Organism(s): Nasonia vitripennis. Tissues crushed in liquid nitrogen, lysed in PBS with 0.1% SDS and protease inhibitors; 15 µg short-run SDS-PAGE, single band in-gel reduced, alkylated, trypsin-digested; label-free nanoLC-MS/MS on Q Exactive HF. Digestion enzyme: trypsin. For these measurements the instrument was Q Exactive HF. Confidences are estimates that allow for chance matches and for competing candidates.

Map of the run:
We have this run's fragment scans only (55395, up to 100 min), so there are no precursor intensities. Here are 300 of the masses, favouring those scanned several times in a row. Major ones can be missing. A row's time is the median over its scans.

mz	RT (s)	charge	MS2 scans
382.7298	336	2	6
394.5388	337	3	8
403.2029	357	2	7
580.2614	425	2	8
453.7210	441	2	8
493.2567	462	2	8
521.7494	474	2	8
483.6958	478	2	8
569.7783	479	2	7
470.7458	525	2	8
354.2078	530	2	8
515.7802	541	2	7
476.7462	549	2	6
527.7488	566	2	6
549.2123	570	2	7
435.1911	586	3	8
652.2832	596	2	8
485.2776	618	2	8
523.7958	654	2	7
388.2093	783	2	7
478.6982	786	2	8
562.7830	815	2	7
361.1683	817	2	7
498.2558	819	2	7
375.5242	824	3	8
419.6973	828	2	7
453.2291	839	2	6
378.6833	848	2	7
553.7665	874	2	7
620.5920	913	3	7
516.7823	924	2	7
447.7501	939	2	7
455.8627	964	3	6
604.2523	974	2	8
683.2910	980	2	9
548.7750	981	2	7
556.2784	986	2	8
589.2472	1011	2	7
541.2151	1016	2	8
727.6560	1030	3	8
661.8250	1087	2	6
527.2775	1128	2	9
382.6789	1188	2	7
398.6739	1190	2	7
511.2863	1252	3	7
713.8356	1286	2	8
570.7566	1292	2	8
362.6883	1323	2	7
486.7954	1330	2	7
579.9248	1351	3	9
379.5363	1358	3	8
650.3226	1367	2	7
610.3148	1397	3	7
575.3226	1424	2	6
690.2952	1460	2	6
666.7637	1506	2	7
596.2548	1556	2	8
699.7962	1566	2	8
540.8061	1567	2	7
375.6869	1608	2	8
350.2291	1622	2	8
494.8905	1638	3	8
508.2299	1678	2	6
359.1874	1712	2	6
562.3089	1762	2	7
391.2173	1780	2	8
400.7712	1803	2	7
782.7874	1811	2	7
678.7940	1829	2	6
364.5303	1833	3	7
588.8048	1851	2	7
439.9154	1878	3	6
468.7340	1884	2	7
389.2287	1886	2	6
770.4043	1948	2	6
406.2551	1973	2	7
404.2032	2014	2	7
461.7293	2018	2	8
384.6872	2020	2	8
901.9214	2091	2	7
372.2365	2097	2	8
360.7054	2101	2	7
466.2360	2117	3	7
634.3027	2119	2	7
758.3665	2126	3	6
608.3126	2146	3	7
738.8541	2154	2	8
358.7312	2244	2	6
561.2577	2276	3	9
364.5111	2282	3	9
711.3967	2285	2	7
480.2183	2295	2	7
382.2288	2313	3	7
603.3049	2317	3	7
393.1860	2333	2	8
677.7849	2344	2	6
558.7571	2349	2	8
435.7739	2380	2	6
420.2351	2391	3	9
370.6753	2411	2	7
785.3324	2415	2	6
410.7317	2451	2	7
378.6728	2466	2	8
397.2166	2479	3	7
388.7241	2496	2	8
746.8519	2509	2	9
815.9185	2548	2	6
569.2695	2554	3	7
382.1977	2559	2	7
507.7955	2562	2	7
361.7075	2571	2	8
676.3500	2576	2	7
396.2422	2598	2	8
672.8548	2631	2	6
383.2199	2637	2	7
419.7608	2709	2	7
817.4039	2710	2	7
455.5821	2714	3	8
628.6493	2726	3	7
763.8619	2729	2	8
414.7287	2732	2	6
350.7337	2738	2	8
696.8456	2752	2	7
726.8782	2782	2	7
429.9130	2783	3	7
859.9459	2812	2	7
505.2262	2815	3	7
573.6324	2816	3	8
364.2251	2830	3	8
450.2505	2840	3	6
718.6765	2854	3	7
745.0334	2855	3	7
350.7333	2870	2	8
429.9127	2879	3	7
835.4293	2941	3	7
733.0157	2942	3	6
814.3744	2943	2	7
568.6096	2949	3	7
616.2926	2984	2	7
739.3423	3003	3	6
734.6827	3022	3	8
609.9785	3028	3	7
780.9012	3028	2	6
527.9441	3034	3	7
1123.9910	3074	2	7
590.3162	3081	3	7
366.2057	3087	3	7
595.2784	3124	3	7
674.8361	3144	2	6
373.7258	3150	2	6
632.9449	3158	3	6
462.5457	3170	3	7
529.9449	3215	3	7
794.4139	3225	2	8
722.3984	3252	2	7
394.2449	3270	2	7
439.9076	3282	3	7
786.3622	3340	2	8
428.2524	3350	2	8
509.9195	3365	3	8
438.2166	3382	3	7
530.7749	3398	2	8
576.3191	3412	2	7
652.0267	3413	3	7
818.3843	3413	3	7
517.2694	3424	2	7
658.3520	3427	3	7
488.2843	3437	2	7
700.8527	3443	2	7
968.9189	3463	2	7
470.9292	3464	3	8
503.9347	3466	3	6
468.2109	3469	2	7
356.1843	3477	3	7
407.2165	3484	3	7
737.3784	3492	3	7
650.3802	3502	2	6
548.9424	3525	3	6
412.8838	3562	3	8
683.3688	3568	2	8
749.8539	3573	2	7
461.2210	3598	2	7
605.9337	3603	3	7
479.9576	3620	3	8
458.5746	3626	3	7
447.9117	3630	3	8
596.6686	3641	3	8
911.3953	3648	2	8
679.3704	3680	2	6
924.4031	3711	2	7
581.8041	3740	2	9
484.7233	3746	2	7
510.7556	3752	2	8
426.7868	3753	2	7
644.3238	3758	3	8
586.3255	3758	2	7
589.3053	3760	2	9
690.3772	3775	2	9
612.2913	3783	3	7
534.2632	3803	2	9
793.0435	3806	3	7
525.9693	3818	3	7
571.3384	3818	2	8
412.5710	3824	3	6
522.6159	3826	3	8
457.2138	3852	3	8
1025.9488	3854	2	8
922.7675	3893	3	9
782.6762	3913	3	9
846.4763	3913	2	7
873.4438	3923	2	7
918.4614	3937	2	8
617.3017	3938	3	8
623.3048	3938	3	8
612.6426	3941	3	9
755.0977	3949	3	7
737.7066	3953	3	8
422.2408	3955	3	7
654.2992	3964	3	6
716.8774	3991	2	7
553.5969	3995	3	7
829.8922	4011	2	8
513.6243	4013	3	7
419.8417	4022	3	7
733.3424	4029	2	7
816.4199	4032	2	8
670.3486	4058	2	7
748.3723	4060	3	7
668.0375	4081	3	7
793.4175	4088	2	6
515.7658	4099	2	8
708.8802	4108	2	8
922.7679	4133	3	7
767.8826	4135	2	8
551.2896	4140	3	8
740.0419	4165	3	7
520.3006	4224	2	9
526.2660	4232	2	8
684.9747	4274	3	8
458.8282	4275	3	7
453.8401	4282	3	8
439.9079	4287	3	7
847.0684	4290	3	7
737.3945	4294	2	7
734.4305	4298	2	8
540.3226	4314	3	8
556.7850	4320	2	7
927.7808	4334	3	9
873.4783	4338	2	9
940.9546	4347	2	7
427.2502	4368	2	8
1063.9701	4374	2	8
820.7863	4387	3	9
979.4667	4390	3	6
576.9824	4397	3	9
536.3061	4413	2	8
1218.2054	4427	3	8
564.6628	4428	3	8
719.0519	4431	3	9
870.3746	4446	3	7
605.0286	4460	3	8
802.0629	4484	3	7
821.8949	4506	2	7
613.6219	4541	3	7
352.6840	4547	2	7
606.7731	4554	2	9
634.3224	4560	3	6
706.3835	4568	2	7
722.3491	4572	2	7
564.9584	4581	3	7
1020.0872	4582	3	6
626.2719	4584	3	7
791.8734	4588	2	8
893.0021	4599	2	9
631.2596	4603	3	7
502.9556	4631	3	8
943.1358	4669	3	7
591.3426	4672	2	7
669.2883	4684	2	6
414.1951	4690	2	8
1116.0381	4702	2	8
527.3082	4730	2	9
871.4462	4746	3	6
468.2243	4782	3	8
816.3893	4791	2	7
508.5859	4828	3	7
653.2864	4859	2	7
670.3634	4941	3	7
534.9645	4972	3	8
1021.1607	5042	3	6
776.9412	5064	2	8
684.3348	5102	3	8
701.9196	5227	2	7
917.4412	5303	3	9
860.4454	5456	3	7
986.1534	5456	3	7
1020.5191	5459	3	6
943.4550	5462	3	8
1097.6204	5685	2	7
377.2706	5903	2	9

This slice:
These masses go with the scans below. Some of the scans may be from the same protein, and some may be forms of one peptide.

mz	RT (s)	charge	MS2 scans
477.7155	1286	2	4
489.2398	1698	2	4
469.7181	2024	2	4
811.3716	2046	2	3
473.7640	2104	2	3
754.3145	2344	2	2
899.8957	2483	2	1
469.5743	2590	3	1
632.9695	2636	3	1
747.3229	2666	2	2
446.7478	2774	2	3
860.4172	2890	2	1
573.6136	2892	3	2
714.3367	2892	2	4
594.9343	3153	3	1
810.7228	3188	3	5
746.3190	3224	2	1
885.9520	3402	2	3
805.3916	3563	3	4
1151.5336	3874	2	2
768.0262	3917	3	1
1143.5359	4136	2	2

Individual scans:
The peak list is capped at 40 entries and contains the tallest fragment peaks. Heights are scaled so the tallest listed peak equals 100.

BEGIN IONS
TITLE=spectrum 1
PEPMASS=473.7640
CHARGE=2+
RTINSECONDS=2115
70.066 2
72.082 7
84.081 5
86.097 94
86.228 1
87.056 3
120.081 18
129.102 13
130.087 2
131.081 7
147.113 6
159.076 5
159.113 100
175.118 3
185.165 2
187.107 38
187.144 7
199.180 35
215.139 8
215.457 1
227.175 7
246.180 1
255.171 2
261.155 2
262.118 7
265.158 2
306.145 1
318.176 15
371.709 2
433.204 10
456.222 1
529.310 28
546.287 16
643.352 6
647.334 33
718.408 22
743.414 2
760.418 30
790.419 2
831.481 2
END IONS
Assignments: 72.08 [imm V], 84.08 [imm K-NH3], 86.10 [imm L/I], 87.06 [imm N], 129.10 [y1-H2O], 130.09 [y1-NH3], 147.11 [y1], 159.11 [a2], 187.11 [b2], 187.14 [IT-CO internal], 215.14 [IT internal], 261.16 [y2], 318.18 [y3], 371.71 [y7-H2O++], 433.20 [y4], 546.29 [y5], 647.33 [y6], 760.42 [y7]
Candidate sequences:
1. SVITLDGNK, probability 0.99
Protein: Fatty acid-binding protein, muscle (100120312, A0A7M7G8K8)

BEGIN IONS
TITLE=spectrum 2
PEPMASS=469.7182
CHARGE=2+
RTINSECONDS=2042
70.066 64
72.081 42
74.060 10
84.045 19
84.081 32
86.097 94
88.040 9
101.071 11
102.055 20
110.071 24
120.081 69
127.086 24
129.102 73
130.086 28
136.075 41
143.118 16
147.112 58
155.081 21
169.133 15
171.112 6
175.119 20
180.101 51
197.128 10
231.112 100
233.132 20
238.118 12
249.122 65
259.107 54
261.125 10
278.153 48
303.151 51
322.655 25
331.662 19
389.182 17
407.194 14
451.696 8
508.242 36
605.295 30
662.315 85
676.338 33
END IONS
Assignments: 70.07 [imm P], 74.06 [imm T], 84.05 [imm E-H2O], 84.08 [imm K-NH3], 102.06 [a1], 120.08 [imm F], 127.09 [GP-CO internal], 129.10 [y1-H2O], 130.09 [y1-NH3], 147.11 [y1], 155.08 [GP internal], 249.12 [a2], 259.11 [b2-H2O], 261.13 [y2-NH3], 278.15 [y2], 303.15 [y5++], 322.66 [y6-H2O++], 331.66 [y6++], 389.18 [y3-H2O], 407.19 [y3], 508.24 [y4], 605.30 [y5], 662.32 [y6]
Candidate sequences:
1. EFGPTEMK, probability 0.99
Protein: Fatty acid-binding protein, muscle (100120312, A0A7M7G8K8)

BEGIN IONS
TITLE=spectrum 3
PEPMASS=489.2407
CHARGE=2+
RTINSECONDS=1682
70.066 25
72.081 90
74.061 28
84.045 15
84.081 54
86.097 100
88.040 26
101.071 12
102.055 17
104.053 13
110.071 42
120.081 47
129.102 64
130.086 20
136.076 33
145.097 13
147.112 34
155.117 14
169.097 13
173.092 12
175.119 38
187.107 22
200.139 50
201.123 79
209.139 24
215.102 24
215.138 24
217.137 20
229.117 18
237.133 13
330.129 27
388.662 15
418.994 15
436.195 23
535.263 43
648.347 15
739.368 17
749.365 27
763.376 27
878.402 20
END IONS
Assignments: 72.08 [imm V], 74.06 [imm T], 86.10 [imm L/I], 88.04 [imm D], 175.12 [y1], 187.11 [a2], 215.10 [b2], 330.13 [b3], 436.20 [y3], 535.26 [y4], 648.35 [y5], 763.38 [y6], 878.40 [y7]
Candidate sequences:
1. VDDIVC[Carbamidomethyl]TR, probability 0.99
Protein: Fatty acid-binding protein, muscle (100120312, A0A7M7G8K8)

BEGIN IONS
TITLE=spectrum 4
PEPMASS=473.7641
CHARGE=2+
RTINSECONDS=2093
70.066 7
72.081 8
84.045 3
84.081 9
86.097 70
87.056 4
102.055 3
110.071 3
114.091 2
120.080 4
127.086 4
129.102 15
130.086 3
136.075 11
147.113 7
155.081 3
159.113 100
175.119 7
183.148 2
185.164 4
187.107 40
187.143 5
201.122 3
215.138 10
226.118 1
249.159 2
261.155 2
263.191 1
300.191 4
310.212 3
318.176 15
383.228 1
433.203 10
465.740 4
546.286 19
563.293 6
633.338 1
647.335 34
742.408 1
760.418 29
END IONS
The same precursor as scan 1 and at about the same time. The peaks in common include that scan's b2, y1, y2, y3, y4, y5, y6 and y7.
Assignments: 72.08 [imm V], 84.08 [imm K-NH3], 86.10 [imm L/I], 87.06 [imm N], 129.10 [y1-H2O], 130.09 [y1-NH3], 147.11 [y1], 159.11 [a2], 187.11 [b2], 187.14 [IT-CO internal], 215.14 [IT internal], 261.16 [y2], 300.19 [b3], 318.18 [y3], 383.23 [b4-H2O], 433.20 [y4], 546.29 [y5], 647.34 [y6], 742.41 [y7-H2O], 760.42 [y7]
Candidate sequences:
1. SVITLDGNK, probability 0.99
Protein: Fatty acid-binding protein, muscle (100120312, A0A7M7G8K8)

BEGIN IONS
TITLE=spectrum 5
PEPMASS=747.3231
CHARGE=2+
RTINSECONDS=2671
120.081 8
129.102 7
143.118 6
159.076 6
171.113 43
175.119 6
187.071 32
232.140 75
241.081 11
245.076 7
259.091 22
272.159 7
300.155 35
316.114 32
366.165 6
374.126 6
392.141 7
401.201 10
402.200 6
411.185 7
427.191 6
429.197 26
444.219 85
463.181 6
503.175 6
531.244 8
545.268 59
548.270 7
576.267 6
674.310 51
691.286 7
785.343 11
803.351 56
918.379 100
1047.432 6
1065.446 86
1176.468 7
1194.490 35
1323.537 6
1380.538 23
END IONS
Assignments: 120.08 [imm F], 143.12 [a2], 159.08 [GE-CO internal], 171.11 [b2], 175.12 [y1], 187.07 [GE internal], 232.14 [y2], 241.08 [EE-H2O internal], 245.08 [DE internal], 259.09 [EE internal], 272.16 [a3], 300.16 [b3], 316.11 [GEE internal], 392.14 [EFD internal], 401.20 [a4], 411.19 [b4-H2O], 427.19 [y4-NH3], 429.20 [b4], 444.22 [y4], 463.18 [GEEF internal], 545.27 [y5], 548.27 [a5], 576.27 [b5], 674.31 [y6], 691.29 [b6], 785.34 [y7-H2O], 803.35 [y7], 918.38 [y8], 1047.43 [y9-H2O], 1065.45 [y9], 1176.47 [y10-H2O], 1194.49 [y10], 1323.54 [y11]
Candidate sequences:
1. LGEEFDEETPDGR, probability 0.99
Protein: Fatty acid-binding protein, muscle (100120312, A0A7M7G8K8)

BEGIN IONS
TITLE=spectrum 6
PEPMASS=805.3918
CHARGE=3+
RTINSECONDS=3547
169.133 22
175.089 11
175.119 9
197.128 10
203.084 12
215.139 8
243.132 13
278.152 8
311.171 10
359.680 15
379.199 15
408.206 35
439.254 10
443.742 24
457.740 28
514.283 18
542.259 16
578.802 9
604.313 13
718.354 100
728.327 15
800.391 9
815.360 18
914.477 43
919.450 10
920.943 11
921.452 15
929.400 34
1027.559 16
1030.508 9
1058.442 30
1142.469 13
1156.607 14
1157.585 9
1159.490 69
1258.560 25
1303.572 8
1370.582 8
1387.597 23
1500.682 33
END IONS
Assignments: 169.13 [PV-CO internal], 197.13 [PV internal], 215.14 [IE-CO internal], 243.13 [IE internal], 278.15 [y2], 311.17 [VNP internal], 359.68 [b7++], 379.20 [y3], 408.21 [b8++], 439.25 [PVIE internal], 457.74 [b9++], 514.28 [b10++], 542.26 [y4], 578.80 [b11++], 604.31 [b6], 718.35 [b7], 728.33 [y6], 815.36 [y7], 914.48 [b9], 929.40 [y8], 1027.56 [b10], 1058.44 [y9], 1142.47 [y10-NH3], 1156.61 [b11], 1159.49 [y10], 1258.56 [y11], 1370.58 [y12-NH3], 1387.60 [y12], 1500.68 [y13]
Candidate sequences:
1. KM[Oxidation]AASVNPVIEVTENSGEYTMK, probability 0.99
Protein: Fatty acid-binding protein, muscle (100120312, A0A7M7G8K8)

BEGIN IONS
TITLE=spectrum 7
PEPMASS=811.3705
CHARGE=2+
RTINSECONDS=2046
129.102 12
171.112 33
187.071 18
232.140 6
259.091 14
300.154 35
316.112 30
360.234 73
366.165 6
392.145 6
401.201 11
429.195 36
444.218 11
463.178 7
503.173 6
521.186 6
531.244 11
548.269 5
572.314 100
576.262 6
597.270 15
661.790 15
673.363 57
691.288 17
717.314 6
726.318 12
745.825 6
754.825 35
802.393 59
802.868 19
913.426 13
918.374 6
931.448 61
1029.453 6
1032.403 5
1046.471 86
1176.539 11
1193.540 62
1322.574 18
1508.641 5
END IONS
Compared with scan 5, this peptide measures about 128.09 Da heavier. Shared peaks include that scan's b2, b3, b4, b5 and b6. Moved by the same mass: that scan's y2 to 360.23 (y3 here), y4 to 572.31 (y5 here), y5 to 673.36 (y6 here), y6 to 802.39 (y7 here), y7 to 931.45 (y8 here).
Assignments: 129.10 [y1-H2O], 171.11 [b2], 187.07 [GE internal], 259.09 [EE internal], 300.15 [b3], 316.11 [GEE internal], 360.23 [y3], 392.15 [EFD internal], 401.20 [a4], 429.20 [b4], 463.18 [GEEF internal], 521.19 [EEFD internal], 548.27 [a5], 572.31 [y5], 576.26 [b5], 597.27 [y10++], 661.79 [y11++], 673.36 [y6], 691.29 [b6], 717.31 [y12-H2O++], 726.32 [y12++], 745.83 [y13-H2O++], 754.83 [y13++], 802.39 [y7], 802.87 [precursor-NH3++], 913.43 [y8-H2O], 931.45 [y8], 1029.45 [y9-NH3], 1032.40 [b9-H2O], 1046.47 [y9], 1193.54 [y10], 1322.57 [y11], 1508.64 [y13]
Candidate sequences:
1. LGEEFDEETPDGRK, probability 0.99
Protein: Fatty acid-binding protein, muscle (100120312, A0A7M7G8K8)

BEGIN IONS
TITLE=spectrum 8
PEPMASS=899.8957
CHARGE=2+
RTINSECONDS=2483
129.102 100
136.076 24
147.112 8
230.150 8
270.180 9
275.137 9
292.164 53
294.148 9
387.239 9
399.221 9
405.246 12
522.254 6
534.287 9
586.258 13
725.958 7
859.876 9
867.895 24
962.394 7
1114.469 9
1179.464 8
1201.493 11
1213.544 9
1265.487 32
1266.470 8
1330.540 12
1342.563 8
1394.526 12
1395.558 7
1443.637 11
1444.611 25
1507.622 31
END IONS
Assignments: 129.10 [y1-H2O], 136.08 [imm Y], 147.11 [y1], 230.15 [y2-CH4SO], 275.14 [b2-NH3], 292.16 [b2], 294.15 [y2], 387.24 [b3-H2O], 405.25 [b3], 522.25 [y4-CH4SO], 534.29 [b4], 586.26 [y4], 867.90 [precursor-CH4SO++], 962.39 [y7], 1114.47 [y9-CH4SO], 1201.49 [y10-CH4SO], 1213.54 [b10], 1265.49 [y10], 1330.54 [y11-CH4SO], 1342.56 [b11], 1394.53 [y11], 1507.62 [y12]
Candidate sequences:
1. YKLESSENFDEYM[Oxidation]K, probability 0.99
Protein: a variant or close relative of Fatty acid-binding protein, muscle (100120312, A0A7M7G8K8)

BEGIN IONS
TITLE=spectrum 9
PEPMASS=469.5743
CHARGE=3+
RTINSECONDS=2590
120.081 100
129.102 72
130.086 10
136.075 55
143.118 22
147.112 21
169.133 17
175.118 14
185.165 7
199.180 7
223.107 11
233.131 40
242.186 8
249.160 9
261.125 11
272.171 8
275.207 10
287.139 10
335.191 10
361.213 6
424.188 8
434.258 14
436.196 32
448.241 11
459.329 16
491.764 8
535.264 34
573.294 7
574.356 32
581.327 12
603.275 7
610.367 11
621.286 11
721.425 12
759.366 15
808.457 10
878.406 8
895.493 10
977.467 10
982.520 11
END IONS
Compared with scan 3, this peptide measures about 429.23 Da heavier. Recurring here: scan 3's y1, y3, y4 and y7. Moved by the same mass: that scan's b3 to 759.37 (b7 here).
Assignments: 143.12 [a2], 175.12 [y1], 436.20 [y3], 535.26 [y4], 759.37 [b7], 878.41 [y7], 977.47 [y8]
Candidate sequences:
1. AVMKVDDIVC[Carbamidomethyl]TR, probability 0.95
Protein: Fatty acid-binding protein, muscle (100120312, A0A7M7G8K8)
Probably mixed in: M[Oxidation]LYSSSFDALKK [z=3] - 147.11 [y1], 261.13 [b2], 275.21 [y2], 424.19 [b3], 459.33 [y4], 574.36 [y5], 721.43 [y6], 808.46 [y7], 982.52 [y9]

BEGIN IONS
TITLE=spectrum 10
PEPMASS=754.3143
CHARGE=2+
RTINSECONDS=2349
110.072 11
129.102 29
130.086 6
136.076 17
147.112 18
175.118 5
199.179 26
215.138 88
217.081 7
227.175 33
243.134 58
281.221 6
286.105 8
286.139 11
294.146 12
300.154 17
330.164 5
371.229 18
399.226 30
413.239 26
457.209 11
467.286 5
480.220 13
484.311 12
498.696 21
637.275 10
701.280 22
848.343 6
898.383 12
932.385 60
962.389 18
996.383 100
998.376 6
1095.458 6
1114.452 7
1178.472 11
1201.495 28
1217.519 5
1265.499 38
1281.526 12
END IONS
Against scan 8, this peptide measures about 291.16 Da lighter. Recurring here: scan 8's y1, y2, y7 and y10.
Assignments: 129.10 [y1-H2O], 130.09 [y1-NH3], 136.08 [imm Y], 147.11 [y1], 215.14 [a2], 243.13 [b2], 294.15 [y2], 330.16 [b3], 457.21 [y3], 701.28 [y5], 848.34 [y6], 962.39 [y7], 1178.47 [y9], 1201.50 [y10-CH4SO], 1265.50 [y10]
Candidate sequences:
1. LESSENFDEYM[Oxidation]K, probability 0.99
Protein: a variant or close relative of Fatty acid-binding protein, muscle (100120312, A0A7M7G8K8)
Probably mixed in: ILADVPC[Carbamidomethyl]SGDGTM[Oxidation]R [z=2] - 175.12 [y1], 227.18 [b2], 413.24 [b4], 480.22 [y4], 996.38 [y9], 1095.46 [y10]

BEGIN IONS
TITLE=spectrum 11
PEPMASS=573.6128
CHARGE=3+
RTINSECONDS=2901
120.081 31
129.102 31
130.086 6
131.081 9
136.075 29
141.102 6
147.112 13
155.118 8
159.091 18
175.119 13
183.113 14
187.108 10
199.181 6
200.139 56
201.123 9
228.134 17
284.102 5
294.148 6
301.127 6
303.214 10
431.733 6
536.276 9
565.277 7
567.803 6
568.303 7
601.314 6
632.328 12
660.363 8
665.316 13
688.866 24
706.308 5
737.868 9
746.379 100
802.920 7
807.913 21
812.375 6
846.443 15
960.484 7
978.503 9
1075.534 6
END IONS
Assignments: 120.08 [imm F], 129.10 [y1-H2O], 130.09 [y1-NH3], 136.08 [imm Y], 147.11 [y1], 294.15 [y2], 536.28 [y4], 601.31 [y5-CH4SO], 665.32 [y5]
Candidate sequences:
1. YKLATSENFEELM[Oxidation]K, probability 0.90
Protein: Fatty acid-binding protein, muscle (100120312, A0A7M7G8K8)

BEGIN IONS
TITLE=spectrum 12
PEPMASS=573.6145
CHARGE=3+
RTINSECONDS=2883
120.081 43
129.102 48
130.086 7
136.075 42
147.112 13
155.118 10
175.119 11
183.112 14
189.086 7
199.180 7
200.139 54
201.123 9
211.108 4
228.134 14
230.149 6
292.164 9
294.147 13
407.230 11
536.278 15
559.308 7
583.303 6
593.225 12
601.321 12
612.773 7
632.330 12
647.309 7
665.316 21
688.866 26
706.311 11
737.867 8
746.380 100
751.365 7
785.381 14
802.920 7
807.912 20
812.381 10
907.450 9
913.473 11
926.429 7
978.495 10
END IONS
Same precursor as scan 11 and at about the same time. Recurring here: scan 11's y1, y2, y4 and y5.
Assignments: 120.08 [imm F], 129.10 [y1-H2O], 130.09 [y1-NH3], 136.08 [imm Y], 147.11 [y1], 230.15 [y2-CH4SO], 292.16 [b2], 294.15 [y2], 407.23 [y3], 536.28 [y4], 601.32 [y5-CH4SO], 647.31 [y5-H2O], 665.32 [y5], 812.38 [y6], 907.45 [b8], 926.43 [y7]
Candidate sequences:
1. YKLATSENFEELM[Oxidation]K, probability 0.99
Protein: Fatty acid-binding protein, muscle (100120312, A0A7M7G8K8)

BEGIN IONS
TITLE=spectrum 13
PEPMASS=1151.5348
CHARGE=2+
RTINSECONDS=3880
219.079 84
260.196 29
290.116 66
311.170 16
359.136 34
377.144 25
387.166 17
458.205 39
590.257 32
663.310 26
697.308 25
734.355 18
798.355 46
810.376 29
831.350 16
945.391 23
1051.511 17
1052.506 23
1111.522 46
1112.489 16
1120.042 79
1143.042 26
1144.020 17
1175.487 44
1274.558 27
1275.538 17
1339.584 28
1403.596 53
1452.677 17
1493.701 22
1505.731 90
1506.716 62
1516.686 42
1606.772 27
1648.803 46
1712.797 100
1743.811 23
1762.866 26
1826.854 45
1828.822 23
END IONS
Assignments: 219.08 [b2], 290.12 [b3], 311.17 [VNP internal], 359.14 [b4-H2O], 377.14 [b4], 458.21 [b5-H2O], 590.26 [b6], 831.35 [y7], 945.39 [y8], 1175.49 [y10], 1274.56 [y11], 1403.60 [y12], 1452.68 [y13-CH4SO], 1516.69 [y13], 1648.80 [y15-CH4SO], 1712.80 [y15], 1826.85 [y16]
Candidate sequences:
1. M[Oxidation]AASVNPVIEVTENSGEYTM[Oxidation]K, probability 0.99
Protein: Fatty acid-binding protein, muscle (100120312, A0A7M7G8K8)
Probably mixed in: AQGM[Oxidation]GVHTPEEVLQFGC[Carbamidomethyl]ADLK [z=2] - 260.20 [y2], 663.31 [y6], 697.31 [b7], 798.36 [b8], 810.38 [y7], 1493.70 [b14], 1505.73 [y13], 1606.77 [y14]

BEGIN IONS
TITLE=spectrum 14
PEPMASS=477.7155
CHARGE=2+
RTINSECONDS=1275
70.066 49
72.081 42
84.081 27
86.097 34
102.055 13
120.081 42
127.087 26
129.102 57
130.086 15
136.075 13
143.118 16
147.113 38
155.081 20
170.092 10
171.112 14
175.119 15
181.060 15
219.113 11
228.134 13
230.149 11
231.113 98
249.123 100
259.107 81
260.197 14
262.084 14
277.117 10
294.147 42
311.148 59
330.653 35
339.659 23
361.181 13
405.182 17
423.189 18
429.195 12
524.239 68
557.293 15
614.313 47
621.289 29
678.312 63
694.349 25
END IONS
Compared with scan 2, the neutral mass is about 15.99 Da heavier. Shared peaks include that scan's y1. Moved by the same mass, divided by the ion's charge: that scan's y2 to 294.15, y3 to 423.19, y4 to 524.24, y5 to 621.29, y5++ to 311.15.
Assignments: 70.07 [imm P], 84.08 [imm K-NH3], 102.06 [a1], 120.08 [imm F], 127.09 [GP-CO internal], 129.10 [y1-H2O], 130.09 [y1-NH3], 147.11 [y1], 155.08 [GP internal], 230.15 [y2-CH4SO], 249.12 [a2], 259.11 [b2-H2O], 277.12 [b2], 294.15 [y2], 311.15 [y5++], 330.65 [y6-H2O++], 339.66 [y6++], 405.18 [y3-H2O], 423.19 [y3], 524.24 [y4], 557.29 [y5-CH4SO], 614.31 [y6-CH4SO], 621.29 [y5], 678.31 [y6]
Candidate sequences:
1. EFGPTEM[Oxidation]K, probability 0.99
Protein: Fatty acid-binding protein, muscle (100120312, A0A7M7G8K8)

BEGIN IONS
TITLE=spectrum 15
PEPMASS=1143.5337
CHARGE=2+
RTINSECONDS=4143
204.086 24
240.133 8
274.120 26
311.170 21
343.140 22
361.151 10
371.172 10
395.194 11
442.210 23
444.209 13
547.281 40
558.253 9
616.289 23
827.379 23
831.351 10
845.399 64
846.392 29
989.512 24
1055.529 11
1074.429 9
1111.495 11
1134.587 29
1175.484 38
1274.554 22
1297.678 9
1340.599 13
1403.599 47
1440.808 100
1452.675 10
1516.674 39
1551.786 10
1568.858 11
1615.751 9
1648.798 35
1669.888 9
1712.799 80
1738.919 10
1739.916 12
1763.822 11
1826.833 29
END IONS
Relative to scan 13, the neutral mass is about 16.00 Da lighter. Recurring here: scan 13's y7, y10, y11, y12, y13, y15 and y16. Shifted by that mass: that scan's b3 to 274.12, b4 to 361.15.
Assignments: 274.12 [b3], 311.17 [VNP internal], 343.14 [b4-H2O], 361.15 [b4], 395.19 [y3], 442.21 [b5-H2O], 444.21 [VTEN internal], 558.25 [y4], 831.35 [y7], 1074.43 [y9], 1175.48 [y10], 1274.55 [y11], 1403.60 [y12], 1452.68 [y13-CH4SO], 1516.67 [y13], 1615.75 [y14], 1648.80 [y15-CH4SO], 1712.80 [y15], 1826.83 [y16]
Candidate sequences:
1. MAASVNPVIEVTENSGEYTM[Oxidation]K, probability 0.99
Protein: Fatty acid-binding protein, muscle (100120312, A0A7M7G8K8)

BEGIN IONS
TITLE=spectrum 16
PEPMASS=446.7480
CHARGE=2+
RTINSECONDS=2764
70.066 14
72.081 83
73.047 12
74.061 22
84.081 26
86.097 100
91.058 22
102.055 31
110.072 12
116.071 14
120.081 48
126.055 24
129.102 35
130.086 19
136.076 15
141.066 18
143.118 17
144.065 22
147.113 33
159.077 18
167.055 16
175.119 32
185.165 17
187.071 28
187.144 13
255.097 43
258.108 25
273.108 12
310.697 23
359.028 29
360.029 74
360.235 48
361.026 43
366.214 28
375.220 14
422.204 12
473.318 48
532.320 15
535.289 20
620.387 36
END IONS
Assignments: 74.06 [imm T], 84.08 [imm K-NH3], 86.10 [imm L/I], 102.06 [imm E], 116.07 [a1], 120.08 [imm F], 144.07 [b1], 175.12 [y1], 255.10 [b2-H2O], 273.11 [b2], 310.70 [y5++], 360.24 [y3], 366.21 [y6-H2O++], 375.22 [y6++], 473.32 [y4], 620.39 [y5]
Candidate sequences:
1. [Acetyl]-TEFLGKR, probability 0.99
Protein: Fatty acid-binding protein, muscle (100120312, A0A7M7G8K8)

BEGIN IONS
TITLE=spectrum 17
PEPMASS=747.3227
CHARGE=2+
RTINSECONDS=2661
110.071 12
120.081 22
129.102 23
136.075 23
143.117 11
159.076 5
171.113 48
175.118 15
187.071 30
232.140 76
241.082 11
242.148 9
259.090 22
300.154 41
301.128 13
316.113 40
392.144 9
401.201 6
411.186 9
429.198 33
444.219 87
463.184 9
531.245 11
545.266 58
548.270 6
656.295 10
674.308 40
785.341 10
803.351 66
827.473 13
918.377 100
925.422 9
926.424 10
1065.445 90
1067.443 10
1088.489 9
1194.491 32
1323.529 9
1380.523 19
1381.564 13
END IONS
The same precursor as scan 5 and at about the same time. Shared peaks include scan 5's y4, y5, y6, y7, y8, y9, y10 and y11.
Assignments: 120.08 [imm F], 143.12 [a2], 159.08 [GE-CO internal], 171.11 [b2], 175.12 [y1], 187.07 [GE internal], 232.14 [y2], 241.08 [EE-H2O internal], 259.09 [EE internal], 300.15 [b3], 316.11 [GEE internal], 392.14 [EFD internal], 401.20 [a4], 411.19 [b4-H2O], 429.20 [b4], 444.22 [y4], 463.18 [GEEF internal], 545.27 [y5], 656.30 [y6-H2O], 674.31 [y6], 785.34 [y7-H2O], 803.35 [y7], 918.38 [y8], 1065.45 [y9], 1194.49 [y10], 1323.53 [y11]
Candidate sequences:
1. LGEEFDEETPDGR, probability 0.99
Protein: Fatty acid-binding protein, muscle (100120312, A0A7M7G8K8)

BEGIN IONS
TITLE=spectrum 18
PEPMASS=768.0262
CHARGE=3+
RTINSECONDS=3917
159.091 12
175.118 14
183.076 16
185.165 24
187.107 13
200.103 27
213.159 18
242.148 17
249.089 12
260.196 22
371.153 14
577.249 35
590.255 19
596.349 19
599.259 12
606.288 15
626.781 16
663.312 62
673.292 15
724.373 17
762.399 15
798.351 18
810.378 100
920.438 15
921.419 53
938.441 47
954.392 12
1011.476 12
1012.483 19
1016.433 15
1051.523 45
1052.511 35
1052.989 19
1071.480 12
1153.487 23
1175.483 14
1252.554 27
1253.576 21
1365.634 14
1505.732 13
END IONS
Assignments: 590.26 [b6], 1011.48 [b10-NH3], 1175.48 [y10]
Candidate sequences:
1. M[Oxidation]AASVNPVIEVTENSGEYTM[Oxidation]K, probability 0.60
2. something else, probability 0.40
Protein: Fatty acid-binding protein, muscle (100120312, A0A7M7G8K8), if the peptide is right
Probably mixed in: AQGM[Oxidation]GVHTPEEVLQFGC[Carbamidomethyl]ADLK [z=3] - 200.10 [b2], 260.20 [y2], 606.29 [y5], 663.31 [y6], 798.35 [b8], 810.38 [y7], 938.44 [y8], 1051.52 [y9], 1153.49 [b11], 1252.55 [b12], 1505.73 [y13]

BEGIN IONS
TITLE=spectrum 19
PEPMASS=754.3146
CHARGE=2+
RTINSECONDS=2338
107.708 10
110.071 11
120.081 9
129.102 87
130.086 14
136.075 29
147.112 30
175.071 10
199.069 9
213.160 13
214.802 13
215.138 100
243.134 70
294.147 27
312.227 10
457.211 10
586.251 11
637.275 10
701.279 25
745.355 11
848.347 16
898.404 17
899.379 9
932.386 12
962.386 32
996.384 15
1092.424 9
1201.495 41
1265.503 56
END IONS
Same precursor as scan 10 and at about the same time. Recurring here: scan 10's b2, y1, y2, y3, y5, y6, y7 and y10.
Assignments: 120.08 [imm F], 129.10 [y1-H2O], 130.09 [y1-NH3], 136.08 [imm Y], 147.11 [y1], 175.07 [SS internal], 215.14 [a2], 243.13 [b2], 294.15 [y2], 457.21 [y3], 586.25 [y4], 701.28 [y5], 848.35 [y6], 962.39 [y7], 1201.50 [y10-CH4SO], 1265.50 [y10]
Candidate sequences:
1. LESSENFDEYM[Oxidation]K, probability 0.99
Protein: a variant or close relative of Fatty acid-binding protein, muscle (100120312, A0A7M7G8K8)

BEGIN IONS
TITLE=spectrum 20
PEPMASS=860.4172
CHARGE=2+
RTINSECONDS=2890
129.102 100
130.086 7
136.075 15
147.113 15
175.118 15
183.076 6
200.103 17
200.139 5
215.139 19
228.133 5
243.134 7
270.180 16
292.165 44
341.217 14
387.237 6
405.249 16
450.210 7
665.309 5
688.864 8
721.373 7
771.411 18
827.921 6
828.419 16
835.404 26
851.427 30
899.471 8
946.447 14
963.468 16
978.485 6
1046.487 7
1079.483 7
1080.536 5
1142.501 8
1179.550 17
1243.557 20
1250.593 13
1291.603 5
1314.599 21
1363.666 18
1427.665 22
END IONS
Assignments: 129.10 [y1-H2O], 130.09 [y1-NH3], 136.08 [imm Y], 147.11 [y1], 292.17 [b2], 387.24 [b3-H2O], 405.25 [b3], 665.31 [y5], 827.92 [precursor-CH4SO++], 828.42 [precursor-CH4SO++ isotope], 1142.50 [y9], 1179.55 [y10-CH4SO], 1243.56 [y10], 1250.59 [y11-CH4SO], 1314.60 [y11], 1363.67 [y12-CH4SO], 1427.67 [y12]
Candidate sequences:
1. YKLATSENFEELM[Oxidation]K with an M+1 precursor, probability 0.90
Protein: Fatty acid-binding protein, muscle (100120312, A0A7M7G8K8)

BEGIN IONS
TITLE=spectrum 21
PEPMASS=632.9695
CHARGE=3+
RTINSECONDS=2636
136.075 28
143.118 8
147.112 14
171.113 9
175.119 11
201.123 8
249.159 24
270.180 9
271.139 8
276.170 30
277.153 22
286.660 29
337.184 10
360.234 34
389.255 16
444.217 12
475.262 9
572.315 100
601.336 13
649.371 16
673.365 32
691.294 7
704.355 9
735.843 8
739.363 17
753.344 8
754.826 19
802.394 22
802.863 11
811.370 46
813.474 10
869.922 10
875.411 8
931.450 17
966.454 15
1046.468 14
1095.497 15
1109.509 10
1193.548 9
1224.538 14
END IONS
Relative to scan 7, this peptide measures about 275.16 Da heavier. The peaks in common include that scan's y3, y5, y6, y7, y8, y9, y10 and y13++. Moved by the same mass: that scan's b4 to 704.36 (b6 here), b6 to 966.45 (b8 here).
Assignments: 143.12 [LG-CO internal], 147.11 [y1], 171.11 [LG internal], 276.17 [b2], 286.66 [y5++], 337.18 [y6++], 360.23 [y3], 389.26 [b3], 475.26 [y4], 572.32 [y5], 673.37 [y6], 704.36 [b6], 754.83 [y13++], 802.39 [y7], 802.86 [y14-NH3++], 811.37 [y14++], 875.41 [y15++], 931.45 [y8], 966.45 [b8], 1046.47 [y9], 1095.50 [b9], 1193.55 [y10], 1224.54 [b10]
Candidate sequences:
1. FKLGEEFDEETPDGRK, probability 0.99
Protein: Fatty acid-binding protein, muscle (100120312, A0A7M7G8K8)

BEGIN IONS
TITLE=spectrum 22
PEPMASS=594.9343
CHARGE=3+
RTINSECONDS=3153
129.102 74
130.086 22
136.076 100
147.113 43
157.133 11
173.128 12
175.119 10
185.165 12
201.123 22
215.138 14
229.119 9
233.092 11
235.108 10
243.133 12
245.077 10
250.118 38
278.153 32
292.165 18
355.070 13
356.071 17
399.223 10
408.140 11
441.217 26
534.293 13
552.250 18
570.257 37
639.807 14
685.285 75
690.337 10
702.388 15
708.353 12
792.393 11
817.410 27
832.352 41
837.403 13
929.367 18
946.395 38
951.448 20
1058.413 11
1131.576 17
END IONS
Relative to scan 8, the neutral mass is about 16.00 Da lighter. Shared peaks include that scan's b2, b4 and y1. Moved by the same mass: scan 8's y2 to 278.15, y4 to 570.26, y7 to 946.40.
Assignments: 129.10 [y1-H2O], 130.09 [y1-NH3], 136.08 [imm Y], 147.11 [y1], 215.14 [LE-CO internal], 243.13 [LE internal], 245.08 [DE internal], 278.15 [y2], 292.17 [b2], 408.14 [DEY internal], 441.22 [y3], 534.29 [b4], 552.25 [y4-H2O], 570.26 [y4], 685.29 [y5], 690.34 [b6-H2O], 708.35 [b6], 832.35 [y6], 837.40 [b7], 929.37 [y7-NH3], 946.40 [y7], 951.45 [b8], 1058.41 [y8-NH3]
Candidate sequences:
1. YKLESSENFDEYMK, probability 0.99
Protein: a variant or close relative of Fatty acid-binding protein, muscle (100120312, A0A7M7G8K8)

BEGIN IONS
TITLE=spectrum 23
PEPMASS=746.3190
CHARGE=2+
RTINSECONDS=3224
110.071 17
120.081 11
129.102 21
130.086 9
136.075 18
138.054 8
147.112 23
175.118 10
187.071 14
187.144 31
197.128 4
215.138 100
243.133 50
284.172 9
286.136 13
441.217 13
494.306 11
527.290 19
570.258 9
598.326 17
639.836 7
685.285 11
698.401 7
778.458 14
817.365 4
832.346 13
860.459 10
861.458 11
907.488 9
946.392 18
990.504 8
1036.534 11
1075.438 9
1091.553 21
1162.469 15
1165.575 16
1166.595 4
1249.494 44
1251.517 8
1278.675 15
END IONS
Relative to scan 10, the neutral mass is about 15.99 Da lighter. The peaks in common include that scan's b2 and y1. Shifted by that mass: scan 10's y3 to 441.22, y5 to 685.29, y6 to 832.35, y7 to 946.39, y9 to 1162.47.
Assignments: 120.08 [imm F], 129.10 [y1-H2O], 130.09 [y1-NH3], 136.08 [imm Y], 147.11 [y1], 215.14 [a2], 243.13 [b2], 441.22 [y3], 570.26 [y4], 685.29 [y5], 832.35 [y6], 946.39 [y7], 1075.44 [y8], 1162.47 [y9], 1249.49 [y10]
Candidate sequences:
1. LESSENFDEYMK, probability 0.99
Protein: a variant or close relative of Fatty acid-binding protein, muscle (100120312, A0A7M7G8K8)
Probably mixed in: TLIEEEGLNPLHK [z=2] - 284.17 [y2], 494.31 [y4], 778.46 [y7], 1036.53 [y9], 1165.58 [y10]

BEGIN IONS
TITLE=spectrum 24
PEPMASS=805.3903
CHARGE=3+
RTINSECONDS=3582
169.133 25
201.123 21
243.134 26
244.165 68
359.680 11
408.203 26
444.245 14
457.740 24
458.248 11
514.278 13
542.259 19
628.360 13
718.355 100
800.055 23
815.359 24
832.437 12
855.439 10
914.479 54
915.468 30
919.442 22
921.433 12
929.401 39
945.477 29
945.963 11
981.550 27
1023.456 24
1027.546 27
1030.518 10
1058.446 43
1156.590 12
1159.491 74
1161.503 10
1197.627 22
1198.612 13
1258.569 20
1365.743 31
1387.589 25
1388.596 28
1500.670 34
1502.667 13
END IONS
The same precursor as scan 6. Recurring here: scan 6's y4, y7, y8, y9, y10, y11, y12 and y13.
Assignments: 201.12 [VT internal], 243.13 [IE internal], 359.68 [b7++], 408.20 [b8++], 457.74 [b9++], 514.28 [b10++], 542.26 [y4], 718.36 [b7], 815.36 [y7], 914.48 [b9], 929.40 [y8], 1027.55 [b10], 1058.45 [y9], 1156.59 [b11], 1159.49 [y10], 1258.57 [y11], 1387.59 [y12], 1388.60 [y12 isotope], 1500.67 [y13]
Candidate sequences:
1. KM[Oxidation]AASVNPVIEVTENSGEYTMK, probability 0.90
Protein: Fatty acid-binding protein, muscle (100120312, A0A7M7G8K8)

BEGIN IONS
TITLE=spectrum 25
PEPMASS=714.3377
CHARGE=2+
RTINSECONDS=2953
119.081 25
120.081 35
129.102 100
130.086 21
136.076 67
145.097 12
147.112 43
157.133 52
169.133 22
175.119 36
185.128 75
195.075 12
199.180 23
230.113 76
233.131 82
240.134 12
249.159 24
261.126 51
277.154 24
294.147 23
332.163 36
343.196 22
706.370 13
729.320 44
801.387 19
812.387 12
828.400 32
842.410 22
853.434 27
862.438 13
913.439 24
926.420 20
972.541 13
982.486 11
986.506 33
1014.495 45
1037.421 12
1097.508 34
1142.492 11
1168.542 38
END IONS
Compared with scan 12, this peptide measures about 291.16 Da lighter. The peaks in common include scan 12's y1, y2, y6 and y7.
Assignments: 120.08 [imm F], 129.10 [y1-H2O], 130.09 [y1-NH3], 147.11 [y1], 157.13 [a2], 185.13 [b2], 294.15 [y2], 812.39 [y6], 926.42 [y7], 1142.49 [y9]
Candidate sequences:
1. LATSENFEELM[Oxidation]K, probability 0.99
Protein: Fatty acid-binding protein, muscle (100120312, A0A7M7G8K8)

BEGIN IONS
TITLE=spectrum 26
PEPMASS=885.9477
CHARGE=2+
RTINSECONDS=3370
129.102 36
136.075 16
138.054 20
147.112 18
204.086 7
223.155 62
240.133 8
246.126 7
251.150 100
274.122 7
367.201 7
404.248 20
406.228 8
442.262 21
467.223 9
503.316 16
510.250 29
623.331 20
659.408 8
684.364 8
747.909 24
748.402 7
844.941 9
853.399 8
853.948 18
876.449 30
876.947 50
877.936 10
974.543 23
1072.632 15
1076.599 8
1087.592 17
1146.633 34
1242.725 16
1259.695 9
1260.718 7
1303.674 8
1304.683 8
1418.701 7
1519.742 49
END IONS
Assignments: no assignments
Candidate sequences: no peptide assigned

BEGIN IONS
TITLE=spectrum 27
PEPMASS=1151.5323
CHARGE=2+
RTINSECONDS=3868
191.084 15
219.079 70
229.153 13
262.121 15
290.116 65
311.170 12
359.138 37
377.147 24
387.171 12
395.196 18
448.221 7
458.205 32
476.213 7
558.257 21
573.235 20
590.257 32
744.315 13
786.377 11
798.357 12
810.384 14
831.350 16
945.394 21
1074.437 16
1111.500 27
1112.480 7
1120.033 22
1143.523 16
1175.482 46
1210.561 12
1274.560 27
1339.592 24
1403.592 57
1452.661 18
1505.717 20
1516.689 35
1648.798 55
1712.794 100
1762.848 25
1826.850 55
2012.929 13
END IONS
The same precursor as scan 13 and at about the same time. Recurring here: scan 13's y7, y8, y10, y11, y12, y13, y15 and y16.
Assignments: 191.08 [a2], 219.08 [b2], 262.12 [a3], 290.12 [b3], 311.17 [VNP internal], 359.14 [b4-H2O], 377.15 [b4], 395.20 [y3], 448.22 [a5], 458.21 [b5-H2O], 476.21 [b5], 558.26 [y4], 573.24 [b6-NH3], 590.26 [b6], 744.32 [y6], 786.38 [b8], 831.35 [y7], 945.39 [y8], 1074.44 [y9], 1175.48 [y10], 1274.56 [y11], 1339.59 [y12-CH4SO], 1403.59 [y12], 1516.69 [y13], 1648.80 [y15-CH4SO], 1712.79 [y15], 1762.85 [y16-CH4SO], 1826.85 [y16], 2012.93 [y18]
Candidate sequences:
1. M[Oxidation]AASVNPVIEVTENSGEYTM[Oxidation]K, probability 0.99
Protein: Fatty acid-binding protein, muscle (100120312, A0A7M7G8K8)

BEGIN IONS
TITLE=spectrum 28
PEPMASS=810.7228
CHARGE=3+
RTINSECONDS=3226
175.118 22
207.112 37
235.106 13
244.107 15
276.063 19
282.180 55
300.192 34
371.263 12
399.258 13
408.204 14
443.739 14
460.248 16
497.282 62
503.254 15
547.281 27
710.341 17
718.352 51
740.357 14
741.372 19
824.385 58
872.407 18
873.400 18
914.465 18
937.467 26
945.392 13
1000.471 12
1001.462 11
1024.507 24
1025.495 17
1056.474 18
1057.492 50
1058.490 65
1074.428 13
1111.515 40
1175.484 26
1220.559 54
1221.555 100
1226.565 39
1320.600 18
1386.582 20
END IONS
Against scan 6, the neutral mass is about 15.99 Da heavier. Shared peaks include scan 6's b7, b8++ and b9. Moved by the same mass: scan 6's y8 to 945.39, y9 to 1074.43, y10 to 1175.48.
Assignments: 408.20 [b8++], 718.35 [b7], 914.47 [b9], 945.39 [y8], 1074.43 [y9], 1175.48 [y10], 1386.58 [y12-NH3]
Candidate sequences:
1. KM[Oxidation]AASVNPVIEVTENSGEYTM[Oxidation]K, probability 0.90
Protein: Fatty acid-binding protein, muscle (100120312, A0A7M7G8K8)
Probably mixed in: SFC[Carbamidomethyl]DSSINYSGIDR [z=2] - 175.12 [y1], 235.11 [b2], 460.25 [y4], 547.28 [y5], 710.34 [y6], 824.39 [y7], 937.47 [y8]

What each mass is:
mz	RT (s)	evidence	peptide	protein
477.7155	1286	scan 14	EFGPTEM[Oxidation]K	Fatty acid-binding protein, muscle (A0A7M7G8K8)
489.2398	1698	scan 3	VDDIVC[Carbamidomethyl]TR	Fatty acid-binding protein, muscle (A0A7M7G8K8)
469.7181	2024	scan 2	EFGPTEMK	Fatty acid-binding protein, muscle (A0A7M7G8K8)
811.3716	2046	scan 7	LGEEFDEETPDGRK	Fatty acid-binding protein, muscle (A0A7M7G8K8)
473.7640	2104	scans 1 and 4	SVITLDGNK	Fatty acid-binding protein, muscle (A0A7M7G8K8)
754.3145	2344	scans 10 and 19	LESSENFDEYM[Oxidation]K	a variant or close relative of Fatty acid-binding protein, muscle (A0A7M7G8K8)
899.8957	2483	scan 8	YKLESSENFDEYM[Oxidation]K	a variant or close relative of Fatty acid-binding protein, muscle (A0A7M7G8K8)
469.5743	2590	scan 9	AVMKVDDIVC[Carbamidomethyl]TR	Fatty acid-binding protein, muscle (A0A7M7G8K8)
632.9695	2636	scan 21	FKLGEEFDEETPDGRK	Fatty acid-binding protein, muscle (A0A7M7G8K8)
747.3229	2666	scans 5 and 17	LGEEFDEETPDGR	Fatty acid-binding protein, muscle (A0A7M7G8K8)
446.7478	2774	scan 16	[Acetyl]-TEFLGKR	Fatty acid-binding protein, muscle (A0A7M7G8K8)
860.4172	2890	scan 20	YKLATSENFEELM[Oxidation]K with an M+1 precursor	Fatty acid-binding protein, muscle (A0A7M7G8K8)
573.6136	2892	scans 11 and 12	YKLATSENFEELM[Oxidation]K	Fatty acid-binding protein, muscle (A0A7M7G8K8)
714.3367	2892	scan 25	LATSENFEELM[Oxidation]K	Fatty acid-binding protein, muscle (A0A7M7G8K8)
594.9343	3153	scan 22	YKLESSENFDEYMK	a variant or close relative of Fatty acid-binding protein, muscle (A0A7M7G8K8)
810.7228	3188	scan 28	KM[Oxidation]AASVNPVIEVTENSGEYTM[Oxidation]K	Fatty acid-binding protein, muscle (A0A7M7G8K8)
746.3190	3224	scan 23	LESSENFDEYMK	a variant or close relative of Fatty acid-binding protein, muscle (A0A7M7G8K8)
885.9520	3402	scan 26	unknown	-
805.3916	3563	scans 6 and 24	KM[Oxidation]AASVNPVIEVTENSGEYTMK	Fatty acid-binding protein, muscle (A0A7M7G8K8)
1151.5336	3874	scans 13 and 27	M[Oxidation]AASVNPVIEVTENSGEYTM[Oxidation]K	Fatty acid-binding protein, muscle (A0A7M7G8K8)
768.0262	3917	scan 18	M[Oxidation]AASVNPVIEVTENSGEYTM[Oxidation]K (uncertain)	Fatty acid-binding protein, muscle (A0A7M7G8K8), if the peptide is right
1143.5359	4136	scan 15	MAASVNPVIEVTENSGEYTM[Oxidation]K	Fatty acid-binding protein, muscle (A0A7M7G8K8)

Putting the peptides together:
- Scans 1, 2, 3, 4, 5, 6, 7, 8, 9, 10, 11, 12, 13, 14, 15, 16, 17, 19, 20, 21, 22, 23, 24, 25, 27 and 28: 14 peptides of Fatty acid-binding protein, muscle (100120312, A0A7M7G8K8) or of its close relatives. Scan 18 may belong here too.